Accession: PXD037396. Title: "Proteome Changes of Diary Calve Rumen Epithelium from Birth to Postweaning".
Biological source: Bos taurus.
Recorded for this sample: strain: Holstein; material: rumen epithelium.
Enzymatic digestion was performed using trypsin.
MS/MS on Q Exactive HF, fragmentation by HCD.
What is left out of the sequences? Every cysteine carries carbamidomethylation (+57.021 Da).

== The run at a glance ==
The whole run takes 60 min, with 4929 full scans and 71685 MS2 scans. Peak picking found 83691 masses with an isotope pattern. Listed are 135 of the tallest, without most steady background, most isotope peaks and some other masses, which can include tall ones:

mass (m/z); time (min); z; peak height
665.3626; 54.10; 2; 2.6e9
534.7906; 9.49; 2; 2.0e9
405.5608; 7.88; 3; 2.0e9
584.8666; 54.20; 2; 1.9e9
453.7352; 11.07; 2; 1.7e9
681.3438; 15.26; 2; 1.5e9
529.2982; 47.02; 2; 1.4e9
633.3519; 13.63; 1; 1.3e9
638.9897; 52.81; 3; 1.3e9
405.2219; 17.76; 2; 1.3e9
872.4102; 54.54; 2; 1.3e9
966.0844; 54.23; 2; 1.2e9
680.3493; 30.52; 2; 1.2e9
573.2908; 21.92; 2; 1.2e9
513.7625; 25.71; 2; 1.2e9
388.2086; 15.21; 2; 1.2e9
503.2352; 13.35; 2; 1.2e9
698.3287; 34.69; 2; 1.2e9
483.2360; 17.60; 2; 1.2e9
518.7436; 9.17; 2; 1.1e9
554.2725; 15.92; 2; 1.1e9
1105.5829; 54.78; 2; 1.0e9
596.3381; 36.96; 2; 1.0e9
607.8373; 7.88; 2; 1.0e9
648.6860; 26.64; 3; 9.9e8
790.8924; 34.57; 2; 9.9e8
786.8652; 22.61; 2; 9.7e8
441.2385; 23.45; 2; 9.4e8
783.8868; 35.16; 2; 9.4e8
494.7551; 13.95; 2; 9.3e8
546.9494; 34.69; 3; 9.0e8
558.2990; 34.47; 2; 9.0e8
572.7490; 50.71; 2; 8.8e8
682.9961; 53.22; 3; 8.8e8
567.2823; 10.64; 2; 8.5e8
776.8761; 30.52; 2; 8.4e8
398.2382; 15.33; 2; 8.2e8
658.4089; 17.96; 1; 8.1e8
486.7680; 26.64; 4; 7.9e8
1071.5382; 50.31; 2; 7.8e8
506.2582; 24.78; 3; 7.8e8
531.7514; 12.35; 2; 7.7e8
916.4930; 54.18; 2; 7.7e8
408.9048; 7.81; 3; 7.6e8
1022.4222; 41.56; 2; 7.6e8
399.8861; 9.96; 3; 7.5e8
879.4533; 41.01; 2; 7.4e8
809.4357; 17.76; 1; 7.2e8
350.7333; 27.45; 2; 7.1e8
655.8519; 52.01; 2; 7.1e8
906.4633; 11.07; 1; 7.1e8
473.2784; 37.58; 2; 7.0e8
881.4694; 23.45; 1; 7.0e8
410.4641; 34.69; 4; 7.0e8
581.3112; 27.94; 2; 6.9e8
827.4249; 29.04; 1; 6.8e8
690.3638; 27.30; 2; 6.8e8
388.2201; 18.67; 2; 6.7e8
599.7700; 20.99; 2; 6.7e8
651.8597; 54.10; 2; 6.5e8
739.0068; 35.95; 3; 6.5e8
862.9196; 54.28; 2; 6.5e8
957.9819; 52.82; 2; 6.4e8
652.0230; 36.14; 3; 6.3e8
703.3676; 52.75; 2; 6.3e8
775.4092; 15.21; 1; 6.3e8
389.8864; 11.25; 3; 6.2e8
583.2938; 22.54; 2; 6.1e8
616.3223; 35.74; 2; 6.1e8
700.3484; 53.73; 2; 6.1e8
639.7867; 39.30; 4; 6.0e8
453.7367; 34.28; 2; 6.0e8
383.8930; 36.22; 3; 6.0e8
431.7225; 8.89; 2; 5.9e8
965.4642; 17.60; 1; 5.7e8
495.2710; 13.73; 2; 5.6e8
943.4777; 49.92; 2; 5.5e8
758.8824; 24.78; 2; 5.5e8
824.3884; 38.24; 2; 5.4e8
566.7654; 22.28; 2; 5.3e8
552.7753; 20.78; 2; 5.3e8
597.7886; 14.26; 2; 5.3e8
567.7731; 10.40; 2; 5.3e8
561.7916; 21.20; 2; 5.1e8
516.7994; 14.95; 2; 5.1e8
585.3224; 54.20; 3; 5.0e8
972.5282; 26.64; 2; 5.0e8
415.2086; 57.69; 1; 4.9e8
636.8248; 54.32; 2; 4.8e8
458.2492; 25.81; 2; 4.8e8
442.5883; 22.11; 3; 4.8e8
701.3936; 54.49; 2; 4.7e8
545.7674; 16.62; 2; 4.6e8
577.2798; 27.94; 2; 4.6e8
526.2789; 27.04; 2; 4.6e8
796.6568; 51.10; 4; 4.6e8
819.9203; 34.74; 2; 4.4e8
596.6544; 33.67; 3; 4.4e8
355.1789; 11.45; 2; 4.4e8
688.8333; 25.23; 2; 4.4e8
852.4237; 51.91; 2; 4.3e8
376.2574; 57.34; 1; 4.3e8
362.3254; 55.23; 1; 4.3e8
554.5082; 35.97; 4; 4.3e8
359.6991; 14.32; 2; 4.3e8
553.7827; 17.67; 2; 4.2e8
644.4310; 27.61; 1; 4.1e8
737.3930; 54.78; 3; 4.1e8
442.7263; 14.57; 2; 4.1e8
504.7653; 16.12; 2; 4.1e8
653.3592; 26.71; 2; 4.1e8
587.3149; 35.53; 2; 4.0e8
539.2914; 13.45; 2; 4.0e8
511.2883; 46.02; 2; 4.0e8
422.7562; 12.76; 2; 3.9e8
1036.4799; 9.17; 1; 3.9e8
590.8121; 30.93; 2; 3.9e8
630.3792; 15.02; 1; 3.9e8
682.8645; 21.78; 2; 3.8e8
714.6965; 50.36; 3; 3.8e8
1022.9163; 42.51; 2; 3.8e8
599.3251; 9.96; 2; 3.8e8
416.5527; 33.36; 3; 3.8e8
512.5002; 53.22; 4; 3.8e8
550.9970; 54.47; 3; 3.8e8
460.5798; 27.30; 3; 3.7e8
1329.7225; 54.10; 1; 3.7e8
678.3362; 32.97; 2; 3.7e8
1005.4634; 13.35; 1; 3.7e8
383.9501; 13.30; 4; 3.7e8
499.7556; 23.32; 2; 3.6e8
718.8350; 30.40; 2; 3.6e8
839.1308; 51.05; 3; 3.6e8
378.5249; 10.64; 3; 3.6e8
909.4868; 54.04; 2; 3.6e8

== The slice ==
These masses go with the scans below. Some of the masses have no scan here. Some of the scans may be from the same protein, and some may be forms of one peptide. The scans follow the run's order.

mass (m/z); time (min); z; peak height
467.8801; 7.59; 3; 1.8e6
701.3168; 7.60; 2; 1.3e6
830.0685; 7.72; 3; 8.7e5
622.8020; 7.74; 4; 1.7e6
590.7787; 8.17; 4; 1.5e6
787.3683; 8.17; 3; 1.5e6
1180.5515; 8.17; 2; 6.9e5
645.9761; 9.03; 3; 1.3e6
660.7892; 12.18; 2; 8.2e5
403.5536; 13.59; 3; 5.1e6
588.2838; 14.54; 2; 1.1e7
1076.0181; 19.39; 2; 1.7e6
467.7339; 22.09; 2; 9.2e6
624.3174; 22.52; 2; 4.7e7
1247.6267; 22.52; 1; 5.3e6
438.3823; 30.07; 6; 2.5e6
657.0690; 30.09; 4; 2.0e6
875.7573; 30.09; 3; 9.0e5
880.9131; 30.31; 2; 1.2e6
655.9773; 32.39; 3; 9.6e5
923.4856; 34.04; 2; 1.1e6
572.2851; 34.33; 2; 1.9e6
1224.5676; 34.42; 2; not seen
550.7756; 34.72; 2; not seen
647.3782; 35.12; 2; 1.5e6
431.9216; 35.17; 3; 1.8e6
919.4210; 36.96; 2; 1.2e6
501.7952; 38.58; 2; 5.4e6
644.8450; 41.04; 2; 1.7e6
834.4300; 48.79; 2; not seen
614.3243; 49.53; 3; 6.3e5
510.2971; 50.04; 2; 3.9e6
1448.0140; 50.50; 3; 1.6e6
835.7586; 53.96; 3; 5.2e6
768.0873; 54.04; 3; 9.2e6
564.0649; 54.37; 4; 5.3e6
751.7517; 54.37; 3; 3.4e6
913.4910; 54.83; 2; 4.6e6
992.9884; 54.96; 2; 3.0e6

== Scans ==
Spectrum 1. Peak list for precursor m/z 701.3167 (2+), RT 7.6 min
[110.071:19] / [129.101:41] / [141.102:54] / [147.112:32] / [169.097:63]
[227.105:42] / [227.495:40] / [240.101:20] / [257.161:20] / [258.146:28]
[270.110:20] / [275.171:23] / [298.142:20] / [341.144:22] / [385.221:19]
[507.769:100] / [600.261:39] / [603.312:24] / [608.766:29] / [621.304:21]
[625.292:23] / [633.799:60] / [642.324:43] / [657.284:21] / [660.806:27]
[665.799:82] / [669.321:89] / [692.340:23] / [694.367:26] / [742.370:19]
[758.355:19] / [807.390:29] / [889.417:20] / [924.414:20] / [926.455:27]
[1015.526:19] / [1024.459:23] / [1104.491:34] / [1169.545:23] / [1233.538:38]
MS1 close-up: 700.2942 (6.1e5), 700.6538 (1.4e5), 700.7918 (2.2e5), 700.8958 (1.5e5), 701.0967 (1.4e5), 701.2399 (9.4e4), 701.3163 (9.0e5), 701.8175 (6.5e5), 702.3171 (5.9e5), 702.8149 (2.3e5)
Interpreted peaks:
147.112,y1 +K
275.171,y2 +Q
621.304,y5 +AM[+15.9949]Q
758.355,y6 +H
889.417,y7 +M
1104.491,y9 +NT
1233.538,y10 +E
665.799,y11(2+) +P
169.097,b2 +AP
298.142,b3 +E
129.101,y1-H2O
257.161,y2-H2O
258.146,y2-NH3
385.221,y3-H2O
694.367,y6-CH4SO
926.455,y8-CH4SO
1169.545,y10-CH4SO
608.766,y10-NH3(2+)
633.799,y11-CH4SO(2+)
657.284,y11-NH3(2+)
141.102,a2
669.321,precursor-CH4SO(2+)
341.144,internal PEN
110.071,immonium H
Best hit: APENTMHAM[+15.9949]QQK
Match confidence: 0.95
Protein: Alpha-actinin-1 (ACTN1, Q3B7N2)

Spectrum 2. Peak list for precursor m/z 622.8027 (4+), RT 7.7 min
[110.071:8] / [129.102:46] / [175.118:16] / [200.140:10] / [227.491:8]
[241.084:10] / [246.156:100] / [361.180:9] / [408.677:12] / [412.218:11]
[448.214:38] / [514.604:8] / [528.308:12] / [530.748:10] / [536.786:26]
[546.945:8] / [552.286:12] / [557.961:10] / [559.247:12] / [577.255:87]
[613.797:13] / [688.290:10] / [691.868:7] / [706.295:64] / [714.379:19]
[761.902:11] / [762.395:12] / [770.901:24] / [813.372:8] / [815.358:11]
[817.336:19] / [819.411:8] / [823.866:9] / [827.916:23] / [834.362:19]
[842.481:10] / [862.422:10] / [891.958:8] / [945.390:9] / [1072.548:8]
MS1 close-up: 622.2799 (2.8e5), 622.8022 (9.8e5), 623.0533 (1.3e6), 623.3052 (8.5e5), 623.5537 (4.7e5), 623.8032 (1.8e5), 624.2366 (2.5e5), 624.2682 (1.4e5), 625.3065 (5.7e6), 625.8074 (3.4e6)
Interpreted peaks:
175.118,y1 +R
246.156,y2 +A
361.180,y3 +D
448.214,y4 +S
577.255,y5 +E
706.295,y6 +E
834.362,y7 +Q
823.866,y15(2+)
200.140,b2 +KA
528.308,b5 +TQV
714.379,b7 +GE
842.481,b8 +K
691.868,b13(2+)
770.901,b15(2+) +SA
827.916,b16(2+) +N
552.286,b16(3+)
891.958,b17(2+) +Q
559.247,y5-H2O
688.290,y6-H2O
817.336,y7-NH3
408.677,y7-H2O(2+)
815.358,y15-NH3(2+)
412.218,b4-NH3
761.902,b15-H2O(2+)
762.395,b15-NH3(2+)
819.411,b16-NH3(2+)
Best hit: KATQVGEKPAKDESANQEESDAR
Match confidence: 0.99
Protein: Vasodilator-stimulated phosphoprotein (VASP, Q2TA49)

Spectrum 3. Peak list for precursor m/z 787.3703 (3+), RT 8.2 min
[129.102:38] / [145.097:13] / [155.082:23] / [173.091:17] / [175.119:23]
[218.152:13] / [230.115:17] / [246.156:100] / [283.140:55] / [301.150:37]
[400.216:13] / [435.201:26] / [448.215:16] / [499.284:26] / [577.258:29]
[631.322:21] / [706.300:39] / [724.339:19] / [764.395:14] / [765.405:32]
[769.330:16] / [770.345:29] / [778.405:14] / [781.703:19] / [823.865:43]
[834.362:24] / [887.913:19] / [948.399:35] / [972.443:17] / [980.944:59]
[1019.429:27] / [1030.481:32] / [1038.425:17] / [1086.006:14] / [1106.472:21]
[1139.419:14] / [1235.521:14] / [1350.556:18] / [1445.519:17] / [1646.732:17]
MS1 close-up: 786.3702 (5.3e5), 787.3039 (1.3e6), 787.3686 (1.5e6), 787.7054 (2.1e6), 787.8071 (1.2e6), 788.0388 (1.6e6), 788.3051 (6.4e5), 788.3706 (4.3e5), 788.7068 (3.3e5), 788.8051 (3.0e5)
Compared with scan 2, this peptide measures about 128.09 Da lighter. Shared peaks include scan 2's y1, y2, y4, y5, y6, y7 and y15(2+). Moved by the same mass: that scan's b5 to 400.216 (b4 here).
Interpreted peaks:
175.119,y1 +R
246.156,y2 +A
448.215,y4 +SD
577.258,y5 +E
706.300,y6 +E
834.362,y7 +Q
948.399,y8 +N
1019.429,y9 +A
1106.472,y10 +S
1235.521,y11 +E
1646.732,y15
823.865,y15(2+)
887.913,y16(2+) +K
980.944,y18(2+) +GE
1030.481,y19(2+) +V
173.091,b2 +AT
301.150,b3 +Q
400.216,b4 +V
972.443,y18-NH3(2+)
1086.006,y20-NH3(2+)
155.082,b2-H2O
283.140,b3-H2O
145.097,a2
781.703,precursor-NH3(3+)
230.115,internal TQ
Best hit: ATQVGEKPAKDESANQEESDAR
Match confidence: 0.99
Protein: Vasodilator-stimulated phosphoprotein (VASP, Q2TA49)

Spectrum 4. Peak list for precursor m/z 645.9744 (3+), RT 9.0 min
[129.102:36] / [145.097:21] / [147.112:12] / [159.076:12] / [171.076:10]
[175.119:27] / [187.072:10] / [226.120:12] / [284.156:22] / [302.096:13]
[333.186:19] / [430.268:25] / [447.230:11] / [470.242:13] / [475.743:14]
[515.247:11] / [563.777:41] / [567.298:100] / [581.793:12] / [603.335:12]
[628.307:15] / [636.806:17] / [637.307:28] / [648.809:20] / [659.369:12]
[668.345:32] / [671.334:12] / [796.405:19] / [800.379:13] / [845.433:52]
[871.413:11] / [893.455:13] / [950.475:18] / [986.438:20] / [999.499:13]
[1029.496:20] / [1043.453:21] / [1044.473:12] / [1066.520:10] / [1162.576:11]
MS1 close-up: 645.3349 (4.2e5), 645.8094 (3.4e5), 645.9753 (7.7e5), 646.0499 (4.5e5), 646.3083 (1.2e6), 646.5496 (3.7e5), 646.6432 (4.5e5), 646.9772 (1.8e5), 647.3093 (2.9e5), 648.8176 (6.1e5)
Interpreted peaks:
175.119,y1 +R
333.186,y3 +AS
470.242,y4 +H
567.298,y5 +P
284.156,y5(2+)
668.345,y6 +T
796.405,y7 +Q
893.455,y8 +P
447.230,y8(2+)
950.475,y9 +G
475.743,y9(2+)
671.334,b6
800.379,b7 +E
871.413,b8 +A
986.438,b9 +D
1043.453,b10 +G
159.076,internal AS
187.072,internal AD
226.120,internal PQ
Best hit: KVQAEDEADGPQTPHASR
Match confidence: 0.99
Protein: CAP-Gly domain containing linker protein 1 (CLIP1, A0A3Q1MMB2)

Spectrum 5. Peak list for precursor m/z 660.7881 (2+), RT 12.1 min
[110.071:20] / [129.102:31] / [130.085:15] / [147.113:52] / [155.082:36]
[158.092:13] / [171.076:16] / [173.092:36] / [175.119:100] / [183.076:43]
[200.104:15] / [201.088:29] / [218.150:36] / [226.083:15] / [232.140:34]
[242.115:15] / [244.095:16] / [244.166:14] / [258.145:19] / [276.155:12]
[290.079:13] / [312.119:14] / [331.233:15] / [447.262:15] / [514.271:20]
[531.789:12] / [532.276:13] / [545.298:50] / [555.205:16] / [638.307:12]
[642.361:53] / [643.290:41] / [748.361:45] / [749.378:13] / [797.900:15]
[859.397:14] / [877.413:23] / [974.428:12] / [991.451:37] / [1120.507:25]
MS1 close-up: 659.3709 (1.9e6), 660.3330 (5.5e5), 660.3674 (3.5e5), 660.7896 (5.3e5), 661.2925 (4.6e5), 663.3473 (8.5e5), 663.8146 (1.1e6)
Interpreted peaks:
147.113,y1 +K
218.150,y2 +A
331.233,y3 +L
748.361,y6 +CEQ
877.413,y7 +E
991.451,y8 +N
1120.507,y9 +E
201.088,b2 +EA
129.102,y1-H2O
130.085,y1-NH3
859.397,y7-H2O
974.428,y8-NH3
183.076,b2-H2O
312.119,b3-H2O
555.205,b5-H2O
173.092,a2
226.083,internal EN-H2O
244.095,internal EN
290.079,internal EC
Best hit: EAENECEQLAK
Match confidence: 0.99
Protein: Nuclear mitotic apparatus protein 1 (NUMA1, A0ABI0P0E9)

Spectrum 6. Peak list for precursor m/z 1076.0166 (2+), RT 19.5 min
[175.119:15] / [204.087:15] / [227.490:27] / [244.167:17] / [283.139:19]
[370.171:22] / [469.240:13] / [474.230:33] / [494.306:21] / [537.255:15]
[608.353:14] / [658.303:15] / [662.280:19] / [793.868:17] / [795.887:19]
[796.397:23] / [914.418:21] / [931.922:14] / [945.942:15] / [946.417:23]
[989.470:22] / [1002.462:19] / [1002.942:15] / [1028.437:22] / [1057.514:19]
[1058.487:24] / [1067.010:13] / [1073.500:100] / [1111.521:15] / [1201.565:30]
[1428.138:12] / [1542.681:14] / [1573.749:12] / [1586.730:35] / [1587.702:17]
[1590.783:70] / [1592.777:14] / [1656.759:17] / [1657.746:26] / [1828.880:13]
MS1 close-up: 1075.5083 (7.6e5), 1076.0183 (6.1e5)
Interpreted peaks:
494.306,y4
608.353,y5 +N
1590.783,y13
795.887,y13(2+)
989.470,y16(2+) +QCV
914.418,b8
1542.681,b13
1656.759,b14 +N
945.942,b16(2+) +PH
1002.462,b17(2+) +L
1573.749,y13-NH3
283.139,b3-H2O
1067.010,precursor-NH3(2+)
Best hit: ATQCVPQEEIRDDNPHLK picked at isotope +1
Match confidence: 0.90
Protein: GrpE protein homolog 1, mitochondrial (GRPEL1, Q3SZC1)

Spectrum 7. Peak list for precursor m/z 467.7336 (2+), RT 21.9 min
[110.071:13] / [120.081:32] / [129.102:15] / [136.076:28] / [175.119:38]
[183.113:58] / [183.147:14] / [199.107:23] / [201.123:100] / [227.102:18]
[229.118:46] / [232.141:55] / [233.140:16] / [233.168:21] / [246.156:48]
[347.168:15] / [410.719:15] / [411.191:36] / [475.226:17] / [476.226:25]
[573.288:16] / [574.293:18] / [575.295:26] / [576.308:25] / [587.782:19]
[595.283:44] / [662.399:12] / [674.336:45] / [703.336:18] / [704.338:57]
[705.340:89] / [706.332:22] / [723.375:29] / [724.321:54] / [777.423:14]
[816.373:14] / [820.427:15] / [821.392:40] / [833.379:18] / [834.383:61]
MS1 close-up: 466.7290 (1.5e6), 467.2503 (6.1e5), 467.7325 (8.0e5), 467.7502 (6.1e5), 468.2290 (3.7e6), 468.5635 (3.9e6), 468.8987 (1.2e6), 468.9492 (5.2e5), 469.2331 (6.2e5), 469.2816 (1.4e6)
Interpreted peaks:
175.119,y1 +R
232.141,y2 +G
705.340,y6
574.293,b5
703.336,b6 +E
Best hit: QTSEKEGR
Match confidence: 0.65
Protein: Non-muscle caldesmon (CALD1, Q27976), if the peptide is right

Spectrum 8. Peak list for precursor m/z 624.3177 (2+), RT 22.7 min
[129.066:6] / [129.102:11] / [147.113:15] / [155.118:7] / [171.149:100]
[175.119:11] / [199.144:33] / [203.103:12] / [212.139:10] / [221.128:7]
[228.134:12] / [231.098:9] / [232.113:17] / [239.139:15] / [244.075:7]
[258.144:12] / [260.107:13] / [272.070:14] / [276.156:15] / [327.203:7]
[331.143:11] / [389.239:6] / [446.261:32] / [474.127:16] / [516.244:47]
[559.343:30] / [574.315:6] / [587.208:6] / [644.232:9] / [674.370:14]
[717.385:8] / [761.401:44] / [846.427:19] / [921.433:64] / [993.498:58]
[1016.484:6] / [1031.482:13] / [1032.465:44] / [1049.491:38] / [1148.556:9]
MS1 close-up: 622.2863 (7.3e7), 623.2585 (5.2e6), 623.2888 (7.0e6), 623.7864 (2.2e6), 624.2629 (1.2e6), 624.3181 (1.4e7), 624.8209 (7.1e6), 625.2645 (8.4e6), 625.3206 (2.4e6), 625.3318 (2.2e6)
Interpreted peaks:
147.113,y1 +K
276.156,y2 +E
389.239,y3 +L
446.261,y4 +G
559.343,y5 +L
674.370,y6 +D
761.401,y7 +S
921.433,y8 +C
1049.491,y9 +Q
1148.556,y10 +V
199.144,b2 +VV
327.203,b3 +Q
129.102,y1-H2O
258.144,y2-H2O
1031.482,y9-H2O
1032.465,y9-NH3
516.244,y9-H2O(2+)
171.149,a2
228.134,internal VQ
Best hit: VVQCSDLGLEK
Match confidence: 0.99
Protein: Decorin (DCN, P21793)

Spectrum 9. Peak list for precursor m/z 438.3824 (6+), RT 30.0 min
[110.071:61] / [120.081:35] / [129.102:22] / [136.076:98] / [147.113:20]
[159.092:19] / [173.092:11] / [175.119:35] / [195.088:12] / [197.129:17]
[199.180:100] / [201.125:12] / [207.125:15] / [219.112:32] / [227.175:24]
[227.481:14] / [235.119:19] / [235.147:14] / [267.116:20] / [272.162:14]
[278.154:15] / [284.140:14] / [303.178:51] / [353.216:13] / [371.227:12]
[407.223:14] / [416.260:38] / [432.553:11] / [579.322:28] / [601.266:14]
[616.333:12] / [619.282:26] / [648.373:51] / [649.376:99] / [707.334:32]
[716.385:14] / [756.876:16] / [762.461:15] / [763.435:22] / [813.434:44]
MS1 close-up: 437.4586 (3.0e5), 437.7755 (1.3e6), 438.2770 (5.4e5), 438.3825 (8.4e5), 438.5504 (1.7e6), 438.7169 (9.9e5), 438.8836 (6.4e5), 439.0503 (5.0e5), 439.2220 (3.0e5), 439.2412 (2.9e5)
Interpreted peaks:
175.119,y1 +R
303.178,y3 +AG
416.260,y4 +L
579.322,y5 +Y
716.385,y6 +H
813.434,y7 +P
407.223,y7(2+)
707.334,y12(2+)
756.876,y13(2+) +V
235.147,a2
195.088,internal GH
207.125,internal HP-CO
235.119,internal HP
284.140,internal PW
110.071,immonium H
120.081,immonium F
136.076,immonium Y
159.092,immonium W
Best hit: VYMGHGGKPWVSDFNHPHYLAGR
Match confidence: 0.90
Protein: Cytosolic non-specific dipeptidase (CNDP2, Q3ZC84)

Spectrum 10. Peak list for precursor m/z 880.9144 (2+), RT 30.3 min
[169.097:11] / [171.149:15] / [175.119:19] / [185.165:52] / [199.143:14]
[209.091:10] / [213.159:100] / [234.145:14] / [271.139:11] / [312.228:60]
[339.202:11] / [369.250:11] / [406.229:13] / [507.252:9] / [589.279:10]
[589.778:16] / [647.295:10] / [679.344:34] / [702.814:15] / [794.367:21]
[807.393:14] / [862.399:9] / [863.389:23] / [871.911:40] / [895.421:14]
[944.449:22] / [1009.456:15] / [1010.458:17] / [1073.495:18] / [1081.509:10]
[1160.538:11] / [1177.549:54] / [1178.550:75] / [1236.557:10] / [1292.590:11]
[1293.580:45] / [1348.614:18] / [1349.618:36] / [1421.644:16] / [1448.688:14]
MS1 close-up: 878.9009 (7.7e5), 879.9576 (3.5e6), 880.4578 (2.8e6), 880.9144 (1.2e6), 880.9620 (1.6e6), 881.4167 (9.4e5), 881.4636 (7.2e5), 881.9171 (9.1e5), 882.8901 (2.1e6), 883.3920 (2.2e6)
Interpreted peaks:
175.119,y1 +R
807.393,y6
944.449,y7 +H
1073.495,y8 +E
1236.557,y9 +Y
1293.580,y10 +G
647.295,y10(2+)
1421.644,y11 +Q
702.814,y11-NH3(2+)
209.091,b2-H2O
507.252,b5-H2O
871.911,precursor-H2O(2+)
339.202,internal PIQ
Best hit: EPIQGYEHNEEFLR
Match confidence: 0.99
Protein: Multifunctional methyltransferase subunit TRM112-like protein (TRMT112, Q2KIA2)

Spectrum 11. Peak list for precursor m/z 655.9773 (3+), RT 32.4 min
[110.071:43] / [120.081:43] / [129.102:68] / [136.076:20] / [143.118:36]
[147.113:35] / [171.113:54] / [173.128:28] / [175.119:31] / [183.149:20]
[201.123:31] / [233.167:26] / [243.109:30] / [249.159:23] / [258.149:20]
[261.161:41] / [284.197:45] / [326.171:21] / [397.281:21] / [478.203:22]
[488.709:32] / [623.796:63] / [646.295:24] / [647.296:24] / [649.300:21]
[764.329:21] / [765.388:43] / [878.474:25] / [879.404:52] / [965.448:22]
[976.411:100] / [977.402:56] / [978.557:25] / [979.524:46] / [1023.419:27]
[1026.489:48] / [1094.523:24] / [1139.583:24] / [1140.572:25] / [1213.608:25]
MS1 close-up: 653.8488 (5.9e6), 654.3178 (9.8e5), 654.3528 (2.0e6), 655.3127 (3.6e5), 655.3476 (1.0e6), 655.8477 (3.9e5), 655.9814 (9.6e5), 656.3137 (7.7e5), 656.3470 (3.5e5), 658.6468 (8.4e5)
Interpreted peaks:
175.119,y1 +R
765.388,y7
878.474,y8 +I
979.524,y9 +T
110.071,immonium H
120.081,immonium F
Best hit: KFMADCPHTIGVEFGTR
Match confidence: 0.90
Protein: Ras-related protein Rab-14 (RAB14, Q3ZBG1)

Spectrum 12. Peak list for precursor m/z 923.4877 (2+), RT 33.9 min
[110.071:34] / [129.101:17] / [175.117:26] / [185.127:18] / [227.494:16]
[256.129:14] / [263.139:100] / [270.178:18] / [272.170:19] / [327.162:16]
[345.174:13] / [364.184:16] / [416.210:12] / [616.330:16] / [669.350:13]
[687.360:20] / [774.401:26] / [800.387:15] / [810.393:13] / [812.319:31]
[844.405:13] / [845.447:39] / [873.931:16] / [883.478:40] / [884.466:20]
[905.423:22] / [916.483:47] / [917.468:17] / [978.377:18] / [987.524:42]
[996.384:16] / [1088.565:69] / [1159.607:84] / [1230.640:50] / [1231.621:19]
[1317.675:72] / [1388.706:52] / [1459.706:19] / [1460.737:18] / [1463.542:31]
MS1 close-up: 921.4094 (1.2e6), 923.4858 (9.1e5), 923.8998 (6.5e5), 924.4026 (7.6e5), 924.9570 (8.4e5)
Interpreted peaks:
175.117,y1 +R
272.170,y2 +P
774.401,y8
845.447,y9 +A
916.483,y10 +A
987.524,y11 +A
1088.565,y12 +T
1317.675,y15 +SAA
1388.706,y16 +A
185.127,b2 +IA
616.330,b7
687.360,b8 +A
1159.607,b14
1230.640,b15 +A
669.350,b8-H2O
345.174,internal ATTA
Best hit: IATTAASAATAAASAAATTPR
Match confidence: 0.99
Protein: Nuclear mitotic apparatus protein 1 (NUMA1, A0ABI0P0E9)

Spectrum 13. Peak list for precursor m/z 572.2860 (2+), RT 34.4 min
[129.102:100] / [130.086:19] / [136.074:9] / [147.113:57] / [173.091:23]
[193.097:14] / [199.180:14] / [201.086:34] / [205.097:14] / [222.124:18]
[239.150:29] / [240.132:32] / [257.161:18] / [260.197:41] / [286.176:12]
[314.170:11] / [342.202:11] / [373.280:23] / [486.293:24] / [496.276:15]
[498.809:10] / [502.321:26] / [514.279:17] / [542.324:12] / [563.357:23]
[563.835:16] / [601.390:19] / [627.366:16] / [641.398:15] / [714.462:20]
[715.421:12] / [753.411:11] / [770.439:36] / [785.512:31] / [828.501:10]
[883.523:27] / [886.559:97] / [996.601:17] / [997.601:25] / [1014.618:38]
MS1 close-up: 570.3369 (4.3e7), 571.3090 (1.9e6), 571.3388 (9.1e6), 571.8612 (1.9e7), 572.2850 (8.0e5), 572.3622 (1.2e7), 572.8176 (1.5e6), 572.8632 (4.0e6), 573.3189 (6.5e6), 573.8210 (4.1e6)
Interpreted peaks: none made
Best hit: no peptide assigned

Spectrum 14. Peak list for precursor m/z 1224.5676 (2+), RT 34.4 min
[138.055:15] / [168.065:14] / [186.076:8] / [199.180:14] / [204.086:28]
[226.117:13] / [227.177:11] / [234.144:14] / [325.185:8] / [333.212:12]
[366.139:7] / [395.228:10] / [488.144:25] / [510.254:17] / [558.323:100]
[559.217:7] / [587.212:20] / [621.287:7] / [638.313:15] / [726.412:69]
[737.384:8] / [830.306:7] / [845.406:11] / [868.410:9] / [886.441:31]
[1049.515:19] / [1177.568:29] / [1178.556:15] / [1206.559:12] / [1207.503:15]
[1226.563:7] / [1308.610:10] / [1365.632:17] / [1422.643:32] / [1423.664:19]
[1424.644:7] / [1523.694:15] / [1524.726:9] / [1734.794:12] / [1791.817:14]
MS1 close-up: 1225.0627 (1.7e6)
Interpreted peaks:
234.144,y2 +SK
333.212,y3 +V
558.323,y5 +PQ
726.412,y7 +PA
886.441,y8 +C
1049.515,y9 +Y
1177.568,y11 +GA
1308.610,y12 +M
1365.632,y13 +G
1422.643,y14 +G
1523.694,y15 +T
1734.794,y17 +PN
1791.817,y18 +G
227.177,b2 +LL
395.228,b4-H2O
510.254,b5-H2O
199.180,a2
226.117,internal PQ
325.185,internal PQV
Best hit: LLEGDEGPNTGGMGAYCPAPQVSK
Match confidence: 0.99
Protein: Trifunctional purine biosynthetic protein adenosine-3 (GART, Q59A32)

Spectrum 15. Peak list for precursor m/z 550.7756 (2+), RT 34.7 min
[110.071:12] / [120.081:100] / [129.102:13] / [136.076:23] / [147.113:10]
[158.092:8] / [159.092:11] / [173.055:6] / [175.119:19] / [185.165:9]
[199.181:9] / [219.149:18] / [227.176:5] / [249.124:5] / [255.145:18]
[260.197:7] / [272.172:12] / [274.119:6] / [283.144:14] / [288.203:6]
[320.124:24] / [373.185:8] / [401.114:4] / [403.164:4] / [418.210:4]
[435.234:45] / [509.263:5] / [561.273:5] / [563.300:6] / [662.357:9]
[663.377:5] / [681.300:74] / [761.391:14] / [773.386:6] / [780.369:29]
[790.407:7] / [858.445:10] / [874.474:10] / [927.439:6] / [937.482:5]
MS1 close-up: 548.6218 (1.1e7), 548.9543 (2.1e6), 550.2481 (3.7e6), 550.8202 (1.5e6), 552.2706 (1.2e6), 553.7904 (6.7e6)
Interpreted peaks:
147.113,y1 +K
260.197,y2 +L
662.357,y5 +CEL
790.407,y6 +Q
937.482,y7 +F
129.102,y1-H2O
773.386,y6-NH3
283.144,a2
403.164,internal CEL
120.081,immonium F
136.076,immonium Y
Best hit: YFQCELLK
Match confidence: 0.99
Protein: CAP-Gly domain containing linker protein 1 (CLIP1, A0A3Q1MMB2)

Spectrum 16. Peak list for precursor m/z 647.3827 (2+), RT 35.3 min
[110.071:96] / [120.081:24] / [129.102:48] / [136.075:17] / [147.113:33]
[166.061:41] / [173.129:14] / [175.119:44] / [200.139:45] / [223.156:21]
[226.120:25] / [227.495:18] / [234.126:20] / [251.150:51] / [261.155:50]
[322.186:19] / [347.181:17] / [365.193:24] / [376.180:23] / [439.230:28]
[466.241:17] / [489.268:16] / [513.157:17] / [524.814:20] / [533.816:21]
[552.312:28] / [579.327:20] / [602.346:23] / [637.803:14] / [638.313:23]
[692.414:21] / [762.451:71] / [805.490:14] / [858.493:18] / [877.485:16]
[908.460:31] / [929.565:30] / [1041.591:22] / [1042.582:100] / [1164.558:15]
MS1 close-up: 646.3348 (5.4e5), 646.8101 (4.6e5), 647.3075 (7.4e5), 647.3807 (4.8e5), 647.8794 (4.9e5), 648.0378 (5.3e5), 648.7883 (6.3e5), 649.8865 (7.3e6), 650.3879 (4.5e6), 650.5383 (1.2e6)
Interpreted peaks:
147.113,y1 +K
261.155,y2 +N
376.180,y3 +N[+0.9840]
489.268,y4 +I
602.346,y5 +L
929.565,y8 +TLI
533.816,y9(2+) +H
365.193,b3 +NLH
466.241,b4 +T
579.327,b5 +L
692.414,b6 +I
805.490,b7 +L
129.102,y1-H2O
524.814,y9-H2O(2+)
347.181,b3-H2O
200.139,a2
110.071,immonium H
Best hit: NLHTLILIN[+0.9840]NK
Match confidence: 0.90
Alternatives: NLHTLILINN[+0.9840]K 0.05
Same sequence; the site is what is uncertain.
Protein: Decorin (DCN, P21793)

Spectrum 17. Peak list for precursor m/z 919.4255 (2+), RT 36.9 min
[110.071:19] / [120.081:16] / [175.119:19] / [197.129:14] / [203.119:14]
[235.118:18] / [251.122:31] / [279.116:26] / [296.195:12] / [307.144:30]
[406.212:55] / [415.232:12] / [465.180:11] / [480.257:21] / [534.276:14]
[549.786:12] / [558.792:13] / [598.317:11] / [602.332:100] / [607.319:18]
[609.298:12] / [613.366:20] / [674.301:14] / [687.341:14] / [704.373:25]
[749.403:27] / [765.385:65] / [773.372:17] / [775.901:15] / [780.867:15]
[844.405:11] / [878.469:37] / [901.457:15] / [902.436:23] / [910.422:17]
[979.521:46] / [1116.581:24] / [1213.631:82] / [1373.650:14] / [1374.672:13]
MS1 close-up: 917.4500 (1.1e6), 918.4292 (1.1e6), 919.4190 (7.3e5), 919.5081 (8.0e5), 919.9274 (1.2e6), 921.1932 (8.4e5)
Relative to scan 11, the neutral mass is about 128.07 Da lighter. The peaks in common include that scan's y1, y7, y8 and y9.
Interpreted peaks:
175.119,y1 +R
480.257,y4 +FGT
609.298,y5 +E
765.385,y7 +GV
878.469,y8 +I
979.521,y9 +T
1116.581,y10 +H
558.792,y10(2+)
1213.631,y11 +P
607.319,y11(2+)
1373.650,y12 +C
687.341,y12(2+)
279.116,b2 +FM
465.180,b4 +AD
549.786,y10-H2O(2+)
598.317,y11-H2O(2+)
251.122,a2
910.422,precursor-H2O(2+)
235.118,internal PH
110.071,immonium H
120.081,immonium F
Best hit: FMADCPHTIGVEFGTR
Match confidence: 0.99
Protein: Ras-related protein Rab-14 (RAB14, Q3ZBG1)

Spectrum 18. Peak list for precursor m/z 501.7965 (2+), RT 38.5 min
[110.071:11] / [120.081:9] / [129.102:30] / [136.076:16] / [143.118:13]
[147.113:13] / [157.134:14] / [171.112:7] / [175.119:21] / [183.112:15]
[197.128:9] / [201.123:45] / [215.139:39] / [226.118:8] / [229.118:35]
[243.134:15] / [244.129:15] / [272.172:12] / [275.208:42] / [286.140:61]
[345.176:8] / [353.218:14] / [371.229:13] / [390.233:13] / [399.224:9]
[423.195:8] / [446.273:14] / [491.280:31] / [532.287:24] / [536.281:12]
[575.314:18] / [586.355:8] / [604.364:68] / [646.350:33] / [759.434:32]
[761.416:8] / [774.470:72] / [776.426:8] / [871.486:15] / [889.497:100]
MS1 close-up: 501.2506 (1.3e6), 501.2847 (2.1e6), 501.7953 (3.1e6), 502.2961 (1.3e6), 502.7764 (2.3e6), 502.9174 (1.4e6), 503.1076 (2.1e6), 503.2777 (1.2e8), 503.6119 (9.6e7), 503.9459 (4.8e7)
Interpreted peaks:
147.113,y1 +K
604.364,y5
889.497,y8 +GDI
171.112,b2 +IG
286.140,b3 +D
399.224,b4 +I
129.102,y1-H2O
371.229,y3-H2O
586.355,y5-H2O
871.486,y8-H2O
143.118,a2
345.176,internal KSE
Best hit: IGDIKSEIK
Match confidence: 0.98
Protein: Histamine N-methyltransferase (HNMT, Q58DV7)

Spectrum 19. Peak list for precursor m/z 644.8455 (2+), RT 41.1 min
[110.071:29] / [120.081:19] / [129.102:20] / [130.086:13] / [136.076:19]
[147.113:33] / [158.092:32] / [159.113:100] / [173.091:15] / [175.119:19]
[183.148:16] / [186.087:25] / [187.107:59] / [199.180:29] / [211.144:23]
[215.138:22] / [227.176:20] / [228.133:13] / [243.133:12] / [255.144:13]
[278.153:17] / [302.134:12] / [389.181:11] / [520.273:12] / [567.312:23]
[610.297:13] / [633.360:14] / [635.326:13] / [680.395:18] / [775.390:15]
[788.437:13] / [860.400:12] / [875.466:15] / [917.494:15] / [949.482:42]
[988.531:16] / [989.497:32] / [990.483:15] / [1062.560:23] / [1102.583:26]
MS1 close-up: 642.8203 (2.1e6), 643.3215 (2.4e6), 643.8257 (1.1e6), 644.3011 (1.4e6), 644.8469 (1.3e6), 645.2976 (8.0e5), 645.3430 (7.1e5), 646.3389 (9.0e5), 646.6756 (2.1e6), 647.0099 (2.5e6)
Interpreted peaks:
147.113,y1 +K
278.153,y2 +M
520.273,y4 +LE
633.360,y5 +L
875.466,y7 +NQ
989.497,y8 +N
1102.583,y9 +L
187.107,b2 +SV
129.102,y1-H2O
130.086,y1-NH3
389.181,y3-H2O
159.113,a2
Best hit: SVLNNQLLEMK
Match confidence: 0.99
Protein: CAP-Gly domain containing linker protein 1 (CLIP1, A0A3Q1MMB2)

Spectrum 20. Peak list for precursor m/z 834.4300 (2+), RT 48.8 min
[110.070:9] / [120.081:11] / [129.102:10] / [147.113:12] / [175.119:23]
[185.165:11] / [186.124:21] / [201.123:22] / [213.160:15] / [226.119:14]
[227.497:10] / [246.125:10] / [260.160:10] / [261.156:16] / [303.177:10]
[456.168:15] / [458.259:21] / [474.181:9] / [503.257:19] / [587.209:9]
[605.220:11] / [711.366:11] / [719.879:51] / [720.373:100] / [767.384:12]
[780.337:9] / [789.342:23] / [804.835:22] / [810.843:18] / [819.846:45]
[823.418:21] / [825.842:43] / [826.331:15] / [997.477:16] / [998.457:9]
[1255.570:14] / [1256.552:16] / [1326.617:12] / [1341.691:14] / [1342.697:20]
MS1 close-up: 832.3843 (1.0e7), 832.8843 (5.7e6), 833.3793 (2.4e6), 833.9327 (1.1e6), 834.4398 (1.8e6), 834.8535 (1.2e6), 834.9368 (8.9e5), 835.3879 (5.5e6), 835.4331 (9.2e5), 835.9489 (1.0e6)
Interpreted peaks:
147.113,y1 +K
261.156,y2 +N
503.257,y4 +QN
1341.691,y12
719.879,y13(2+) +P
823.418,b8
129.102,y1-H2O
711.366,y13-NH3(2+)
201.123,a2
1342.697,y12 iso1
Best hit: DLPPDTALLDLQNNK picked at isotope +1
Match confidence: 0.45
Alternatives: DLPPDTALLDLQN[+0.9840]NK 0.10
A deamidated peptide is hard to tell from a heavier isotope of the unmodified one.
Protein: Decorin (DCN, P21793), if the peptide is right

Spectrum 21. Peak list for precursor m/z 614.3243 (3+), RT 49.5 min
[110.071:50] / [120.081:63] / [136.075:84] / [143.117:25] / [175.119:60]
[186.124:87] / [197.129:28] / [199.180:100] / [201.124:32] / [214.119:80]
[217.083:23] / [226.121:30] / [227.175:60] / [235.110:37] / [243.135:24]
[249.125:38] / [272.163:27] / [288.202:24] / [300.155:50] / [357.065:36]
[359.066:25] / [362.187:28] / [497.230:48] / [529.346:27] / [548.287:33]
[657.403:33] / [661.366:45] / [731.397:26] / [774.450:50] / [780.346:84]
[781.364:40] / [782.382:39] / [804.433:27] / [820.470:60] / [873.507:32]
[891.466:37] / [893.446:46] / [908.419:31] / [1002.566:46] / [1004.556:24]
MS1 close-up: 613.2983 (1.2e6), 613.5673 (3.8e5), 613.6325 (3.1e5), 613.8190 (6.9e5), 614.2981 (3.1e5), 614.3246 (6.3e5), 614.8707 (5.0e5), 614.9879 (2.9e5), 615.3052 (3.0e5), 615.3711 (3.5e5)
Interpreted peaks:
175.119,y1 +R
288.202,y2 +L
529.346,y4 +QL
657.403,y5 +Q
820.470,y6 +Y
908.419,b9
136.075,immonium Y
Best hit: NPVPAQDDALYQQLLR
Match confidence: 0.90
Protein: Chloride intracellular channel protein 3 (CLIC3, A6QL90)
Another precursor seems to contribute: LLEVIILQCK, charge 2, m/z 614.87; its peaks: b2 227.175, y4 548.287, y5 661.366, y6 774.450, y8 1002.566

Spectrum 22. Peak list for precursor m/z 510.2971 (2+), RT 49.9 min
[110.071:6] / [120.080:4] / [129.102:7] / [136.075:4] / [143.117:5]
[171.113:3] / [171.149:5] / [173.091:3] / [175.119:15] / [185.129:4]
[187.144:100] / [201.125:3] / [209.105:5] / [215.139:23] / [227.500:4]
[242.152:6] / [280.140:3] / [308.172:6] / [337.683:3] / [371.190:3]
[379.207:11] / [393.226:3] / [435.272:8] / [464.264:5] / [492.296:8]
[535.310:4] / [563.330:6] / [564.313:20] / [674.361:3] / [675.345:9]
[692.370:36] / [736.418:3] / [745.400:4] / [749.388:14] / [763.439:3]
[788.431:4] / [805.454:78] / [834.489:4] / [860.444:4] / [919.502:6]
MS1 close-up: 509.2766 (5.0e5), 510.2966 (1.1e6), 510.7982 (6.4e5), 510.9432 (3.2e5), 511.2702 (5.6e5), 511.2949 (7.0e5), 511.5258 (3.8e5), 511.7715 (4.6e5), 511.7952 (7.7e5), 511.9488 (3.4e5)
Interpreted peaks:
175.119,y1 +R
435.272,y3 +FI
564.313,y4 +E
692.370,y5 +Q
805.454,y6 +L
215.139,b2 +TI
674.361,y5-H2O
675.345,y5-NH3
337.683,y5-H2O(2+)
788.431,y6-NH3
187.144,a2
242.152,internal LQ
371.190,internal LQE
120.080,immonium F
Best hit: TILQEFIR
Match confidence: 0.99
Protein: Solute carrier family 26 member 3 (SLC26A3, F1N207)

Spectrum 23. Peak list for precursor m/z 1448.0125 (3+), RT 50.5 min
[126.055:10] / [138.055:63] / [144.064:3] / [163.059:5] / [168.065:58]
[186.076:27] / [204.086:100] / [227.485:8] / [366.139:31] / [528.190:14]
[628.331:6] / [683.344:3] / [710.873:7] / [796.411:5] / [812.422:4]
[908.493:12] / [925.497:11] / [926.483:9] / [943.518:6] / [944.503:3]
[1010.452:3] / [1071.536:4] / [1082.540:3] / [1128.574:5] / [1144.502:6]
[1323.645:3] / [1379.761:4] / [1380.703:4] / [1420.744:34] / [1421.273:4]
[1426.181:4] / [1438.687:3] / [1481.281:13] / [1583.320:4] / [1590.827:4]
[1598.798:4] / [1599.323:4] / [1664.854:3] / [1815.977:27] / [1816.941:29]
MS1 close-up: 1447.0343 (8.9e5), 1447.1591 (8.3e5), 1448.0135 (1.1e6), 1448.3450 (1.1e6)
Interpreted peaks:
683.344,y6
1420.744,y13
710.873,y13(2+)
1590.827,y15 +GL
1815.977,y17 +PQ
908.493,y17(2+)
628.331,b6
943.518,b9 +TTI
812.422,b8-H2O
925.497,b9-H2O
926.483,b9-NH3
1816.941,b18-NH3
138.055,ox HexNAc fragment
144.064,ox HexNAc fragment
168.065,ox HexNAc-2H2O
186.076,ox HexNAc-H2O
204.086,ox HexNAc
366.139,ox HexHexNAc
528.190,ox Hex2HexNAc
1379.761,Y0(2+)
1481.281,Y1(2+)
Best hit: IADTN[+1581.5551]ITTIPQGLPPSLTELHLDGNK picked at isotope +2
Match confidence: 0.90
Protein: Decorin (DCN, P21793)

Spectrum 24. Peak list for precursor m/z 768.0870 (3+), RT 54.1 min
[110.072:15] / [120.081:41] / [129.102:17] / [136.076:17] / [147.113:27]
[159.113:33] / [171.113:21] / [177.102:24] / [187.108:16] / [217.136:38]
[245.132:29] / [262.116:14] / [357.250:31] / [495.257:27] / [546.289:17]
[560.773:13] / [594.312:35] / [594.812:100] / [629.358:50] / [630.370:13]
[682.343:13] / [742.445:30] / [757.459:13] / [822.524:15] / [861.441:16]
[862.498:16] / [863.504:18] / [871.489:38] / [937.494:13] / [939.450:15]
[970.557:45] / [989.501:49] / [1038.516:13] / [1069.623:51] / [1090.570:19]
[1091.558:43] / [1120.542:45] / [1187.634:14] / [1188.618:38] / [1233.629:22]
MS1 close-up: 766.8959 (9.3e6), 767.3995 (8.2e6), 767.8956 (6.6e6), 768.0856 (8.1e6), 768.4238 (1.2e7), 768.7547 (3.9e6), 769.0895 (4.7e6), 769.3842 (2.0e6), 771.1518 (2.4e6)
Interpreted peaks:
147.113,y1 +K
357.250,y3 +PL
629.358,y6 +GTN
742.445,y7 +L
871.489,y8 +E
970.557,y9 +V
1069.623,y10 +V
861.441,b8
989.501,b9 +Q
495.257,b9(2+)
1120.542,b10 +M
560.773,b10(2+)
1233.629,b11 +I
129.102,y1-H2O
159.113,internal SV-CO
171.113,internal GL
187.108,internal SV
217.136,internal MI-CO
245.132,internal MI
120.081,immonium F
Best hit: KSVFN[+0.9840]GLNQMIVVELGTNPLK
Match confidence: 0.75
Alternatives: KSVFNGLN[+0.9840]QMIVVELGTNPLK 0.15
Same sequence; the site is what is uncertain.
Protein: Decorin (DCN, P21793)

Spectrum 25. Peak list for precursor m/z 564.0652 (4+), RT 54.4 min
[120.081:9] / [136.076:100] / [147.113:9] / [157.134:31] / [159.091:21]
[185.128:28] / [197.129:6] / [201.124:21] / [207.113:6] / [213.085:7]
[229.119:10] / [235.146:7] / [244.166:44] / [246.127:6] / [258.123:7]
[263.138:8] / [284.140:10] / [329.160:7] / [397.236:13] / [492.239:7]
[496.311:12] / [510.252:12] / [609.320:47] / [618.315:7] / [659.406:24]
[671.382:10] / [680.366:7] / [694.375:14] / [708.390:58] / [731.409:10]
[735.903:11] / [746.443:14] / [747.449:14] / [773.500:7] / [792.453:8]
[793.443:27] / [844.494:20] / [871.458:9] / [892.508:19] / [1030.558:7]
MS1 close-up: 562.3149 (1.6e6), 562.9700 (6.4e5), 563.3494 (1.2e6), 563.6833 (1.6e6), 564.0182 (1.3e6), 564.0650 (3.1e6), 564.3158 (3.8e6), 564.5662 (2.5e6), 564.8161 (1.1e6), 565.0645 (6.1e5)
Interpreted peaks:
147.113,y1 +K
244.166,y2 +P
671.382,y12(2+)
735.903,y13(2+) +E
792.453,y14(2+) +L
229.119,b2 +VE
201.124,a2
159.091,immonium W
Best hit: VEWAALLEAADHLHLIQVPK
Match confidence: 0.90
Protein: Multifunctional methyltransferase subunit TRM112-like protein (TRMT112, Q2KIA2)

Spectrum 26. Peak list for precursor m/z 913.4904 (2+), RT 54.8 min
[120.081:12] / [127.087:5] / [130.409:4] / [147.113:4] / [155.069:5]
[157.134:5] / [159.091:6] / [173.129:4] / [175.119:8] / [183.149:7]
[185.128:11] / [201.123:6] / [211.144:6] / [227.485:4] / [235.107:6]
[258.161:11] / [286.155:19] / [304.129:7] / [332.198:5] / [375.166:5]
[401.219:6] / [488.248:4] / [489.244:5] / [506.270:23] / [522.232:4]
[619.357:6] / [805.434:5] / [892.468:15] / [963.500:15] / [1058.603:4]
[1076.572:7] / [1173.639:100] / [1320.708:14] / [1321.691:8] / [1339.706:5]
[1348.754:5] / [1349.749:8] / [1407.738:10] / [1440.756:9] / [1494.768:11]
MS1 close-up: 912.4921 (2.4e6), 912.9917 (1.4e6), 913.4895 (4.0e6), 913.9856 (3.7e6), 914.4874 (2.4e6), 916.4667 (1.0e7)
Interpreted peaks:
175.119,y1 +R
619.357,y5
805.434,y6 +W
892.468,y7 +S
963.500,y8 +A
1076.572,y9 +I
1173.639,y10 +P
1407.738,y12 +SF
1494.768,y13 +S
185.128,b2 +IA
332.198,b3 +F
1320.708,b12
489.244,y4-NH3
401.219,b4-H2O
488.248,b5-H2O
157.134,a2
183.149,internal PI-CO
211.144,internal PI
235.107,internal FS
120.081,immonium F
159.091,immonium W
Best hit: IAFSSFPIASWLPAYR
Match confidence: 0.99
Protein: Solute carrier family 26 member 3 (SLC26A3, F1N207)

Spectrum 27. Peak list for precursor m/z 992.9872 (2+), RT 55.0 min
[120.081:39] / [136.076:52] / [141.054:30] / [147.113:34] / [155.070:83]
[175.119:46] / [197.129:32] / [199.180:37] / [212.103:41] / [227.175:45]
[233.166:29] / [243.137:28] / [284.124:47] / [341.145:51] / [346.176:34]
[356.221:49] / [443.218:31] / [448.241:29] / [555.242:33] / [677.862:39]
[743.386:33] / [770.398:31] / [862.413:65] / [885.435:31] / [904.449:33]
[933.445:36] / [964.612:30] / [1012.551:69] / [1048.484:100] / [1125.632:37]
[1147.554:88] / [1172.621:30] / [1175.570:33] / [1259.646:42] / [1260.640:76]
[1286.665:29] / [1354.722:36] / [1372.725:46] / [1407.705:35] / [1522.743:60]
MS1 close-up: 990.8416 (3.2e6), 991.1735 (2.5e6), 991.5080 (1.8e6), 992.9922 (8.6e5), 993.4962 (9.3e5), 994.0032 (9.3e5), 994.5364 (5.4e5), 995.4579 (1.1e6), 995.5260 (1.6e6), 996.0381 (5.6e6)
Interpreted peaks:
175.119,y1 +R
443.218,y3 +MH
770.398,y6 +VLD
1048.484,y8 +YD
1147.554,y9 +V
1260.640,y10 +L
1407.705,y11 +F
1522.743,y12 +D
346.176,b3-H2O
120.081,immonium F
136.076,immonium Y
Best hit: LSYVDFLVYDVLDMHR
Match confidence: 0.90
Protein: a variant or close relative of Glutathione S-transferase Mu 1 (GSTM1, Q9N0V4)

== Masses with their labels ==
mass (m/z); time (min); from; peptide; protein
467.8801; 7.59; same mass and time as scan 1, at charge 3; APENTMHAM[+15.9949]QQK; ACTN1
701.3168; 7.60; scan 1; APENTMHAM[+15.9949]QQK; ACTN1
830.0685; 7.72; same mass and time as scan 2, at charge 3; KATQVGEKPAKDESANQEESDAR; VASP
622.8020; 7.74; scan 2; KATQVGEKPAKDESANQEESDAR; VASP
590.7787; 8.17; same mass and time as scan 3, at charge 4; ATQVGEKPAKDESANQEESDAR; VASP
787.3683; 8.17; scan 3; ATQVGEKPAKDESANQEESDAR; VASP
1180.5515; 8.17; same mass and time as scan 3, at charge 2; ATQVGEKPAKDESANQEESDAR; VASP
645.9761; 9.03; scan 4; KVQAEDEADGPQTPHASR; CLIP1
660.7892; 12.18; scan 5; EAENECEQLAK; NUMA1
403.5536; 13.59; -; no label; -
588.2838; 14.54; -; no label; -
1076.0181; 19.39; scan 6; ATQCVPQEEIRDDNPHLK picked at isotope +1; GRPEL1
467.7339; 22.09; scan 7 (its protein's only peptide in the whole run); QTSEKEGR (uncertain); CALD1, if the peptide is right (rests on one peptide)
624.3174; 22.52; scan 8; VVQCSDLGLEK; DCN
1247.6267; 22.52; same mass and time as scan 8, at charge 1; VVQCSDLGLEK; DCN
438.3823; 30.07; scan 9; VYMGHGGKPWVSDFNHPHYLAGR; CNDP2
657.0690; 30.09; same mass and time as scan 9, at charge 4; VYMGHGGKPWVSDFNHPHYLAGR; CNDP2
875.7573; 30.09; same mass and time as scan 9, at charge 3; VYMGHGGKPWVSDFNHPHYLAGR; CNDP2
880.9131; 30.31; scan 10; EPIQGYEHNEEFLR; TRMT112
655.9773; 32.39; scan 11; KFMADCPHTIGVEFGTR; RAB14
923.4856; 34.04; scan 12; IATTAASAATAAASAAATTPR; NUMA1
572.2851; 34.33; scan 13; no label; -
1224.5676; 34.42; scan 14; LLEGDEGPNTGGMGAYCPAPQVSK; GART
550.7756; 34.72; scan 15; YFQCELLK; CLIP1
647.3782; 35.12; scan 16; NLHTLILIN[+0.9840]NK (site uncertain); DCN
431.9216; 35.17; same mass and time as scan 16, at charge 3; NLHTLILIN[+0.9840]NK (site uncertain); DCN
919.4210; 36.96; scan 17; FMADCPHTIGVEFGTR; RAB14
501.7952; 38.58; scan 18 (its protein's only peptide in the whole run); IGDIKSEIK; HNMT (rests on one peptide)
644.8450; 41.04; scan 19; SVLNNQLLEMK; CLIP1
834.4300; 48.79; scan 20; DLPPDTALLDLQNNK picked at isotope +1 (only a guess); DCN, if the peptide is right
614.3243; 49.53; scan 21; NPVPAQDDALYQQLLR; CLIC3
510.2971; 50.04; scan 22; TILQEFIR; SLC26A3
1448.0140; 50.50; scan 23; IADTN[+1581.5551]ITTIPQGLPPSLTELHLDGNK picked at isotope +2; DCN
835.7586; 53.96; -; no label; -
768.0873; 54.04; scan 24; KSVFN[+0.9840]GLNQMIVVELGTNPLK (site uncertain); DCN
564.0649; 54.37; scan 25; VEWAALLEAADHLHLIQVPK; TRMT112
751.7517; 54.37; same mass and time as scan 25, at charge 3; VEWAALLEAADHLHLIQVPK; TRMT112
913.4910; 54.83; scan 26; IAFSSFPIASWLPAYR; SLC26A3
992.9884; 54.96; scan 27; LSYVDFLVYDVLDMHR; a variant or close relative of GSTM1

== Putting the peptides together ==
- Scans 2 and 3: 2 peptides of Vasodilator-stimulated phosphoprotein (VASP, Q2TA49). These scans cover residues 279-301 of its 383 residues.
- Scans 4, 15 and 19: 3 peptides of CAP-Gly domain containing linker protein 1 (CLIP1, A0A3Q1MMB2). These scans cover residues 108-115, 127-144 and 1981-1991 of its 2215 residues.
- Scans 5 and 12: 2 peptides of Nuclear mitotic apparatus protein 1 (NUMA1, A0ABI0P0E9). These scans cover residues 797-807 and 2087-2107 of its 2114 residues.
- Scans 8, 16, 23 and 24: 4 peptides of Decorin (DCN, P21793). These scans cover residues 65-75, 107-117, 168-188 and 208-233 of its 360 residues. Scan 20 may belong here too.
- Scans 10 and 25: 2 peptides of Multifunctional methyltransferase subunit TRM112-like protein (TRMT112, Q2KIA2). These scans cover residues 49-82 of its 125 residues.
- Scans 11 and 17: 2 peptides of Ras-related protein Rab-14 (RAB14, Q3ZBG1). These scans cover residues 35-51 of its 215 residues.
- Scans 22 and 26: 2 peptides of Solute carrier family 26 member 3 (SLC26A3, F1N207). These scans cover residues 53-68 and 664-671 of its 760 residues.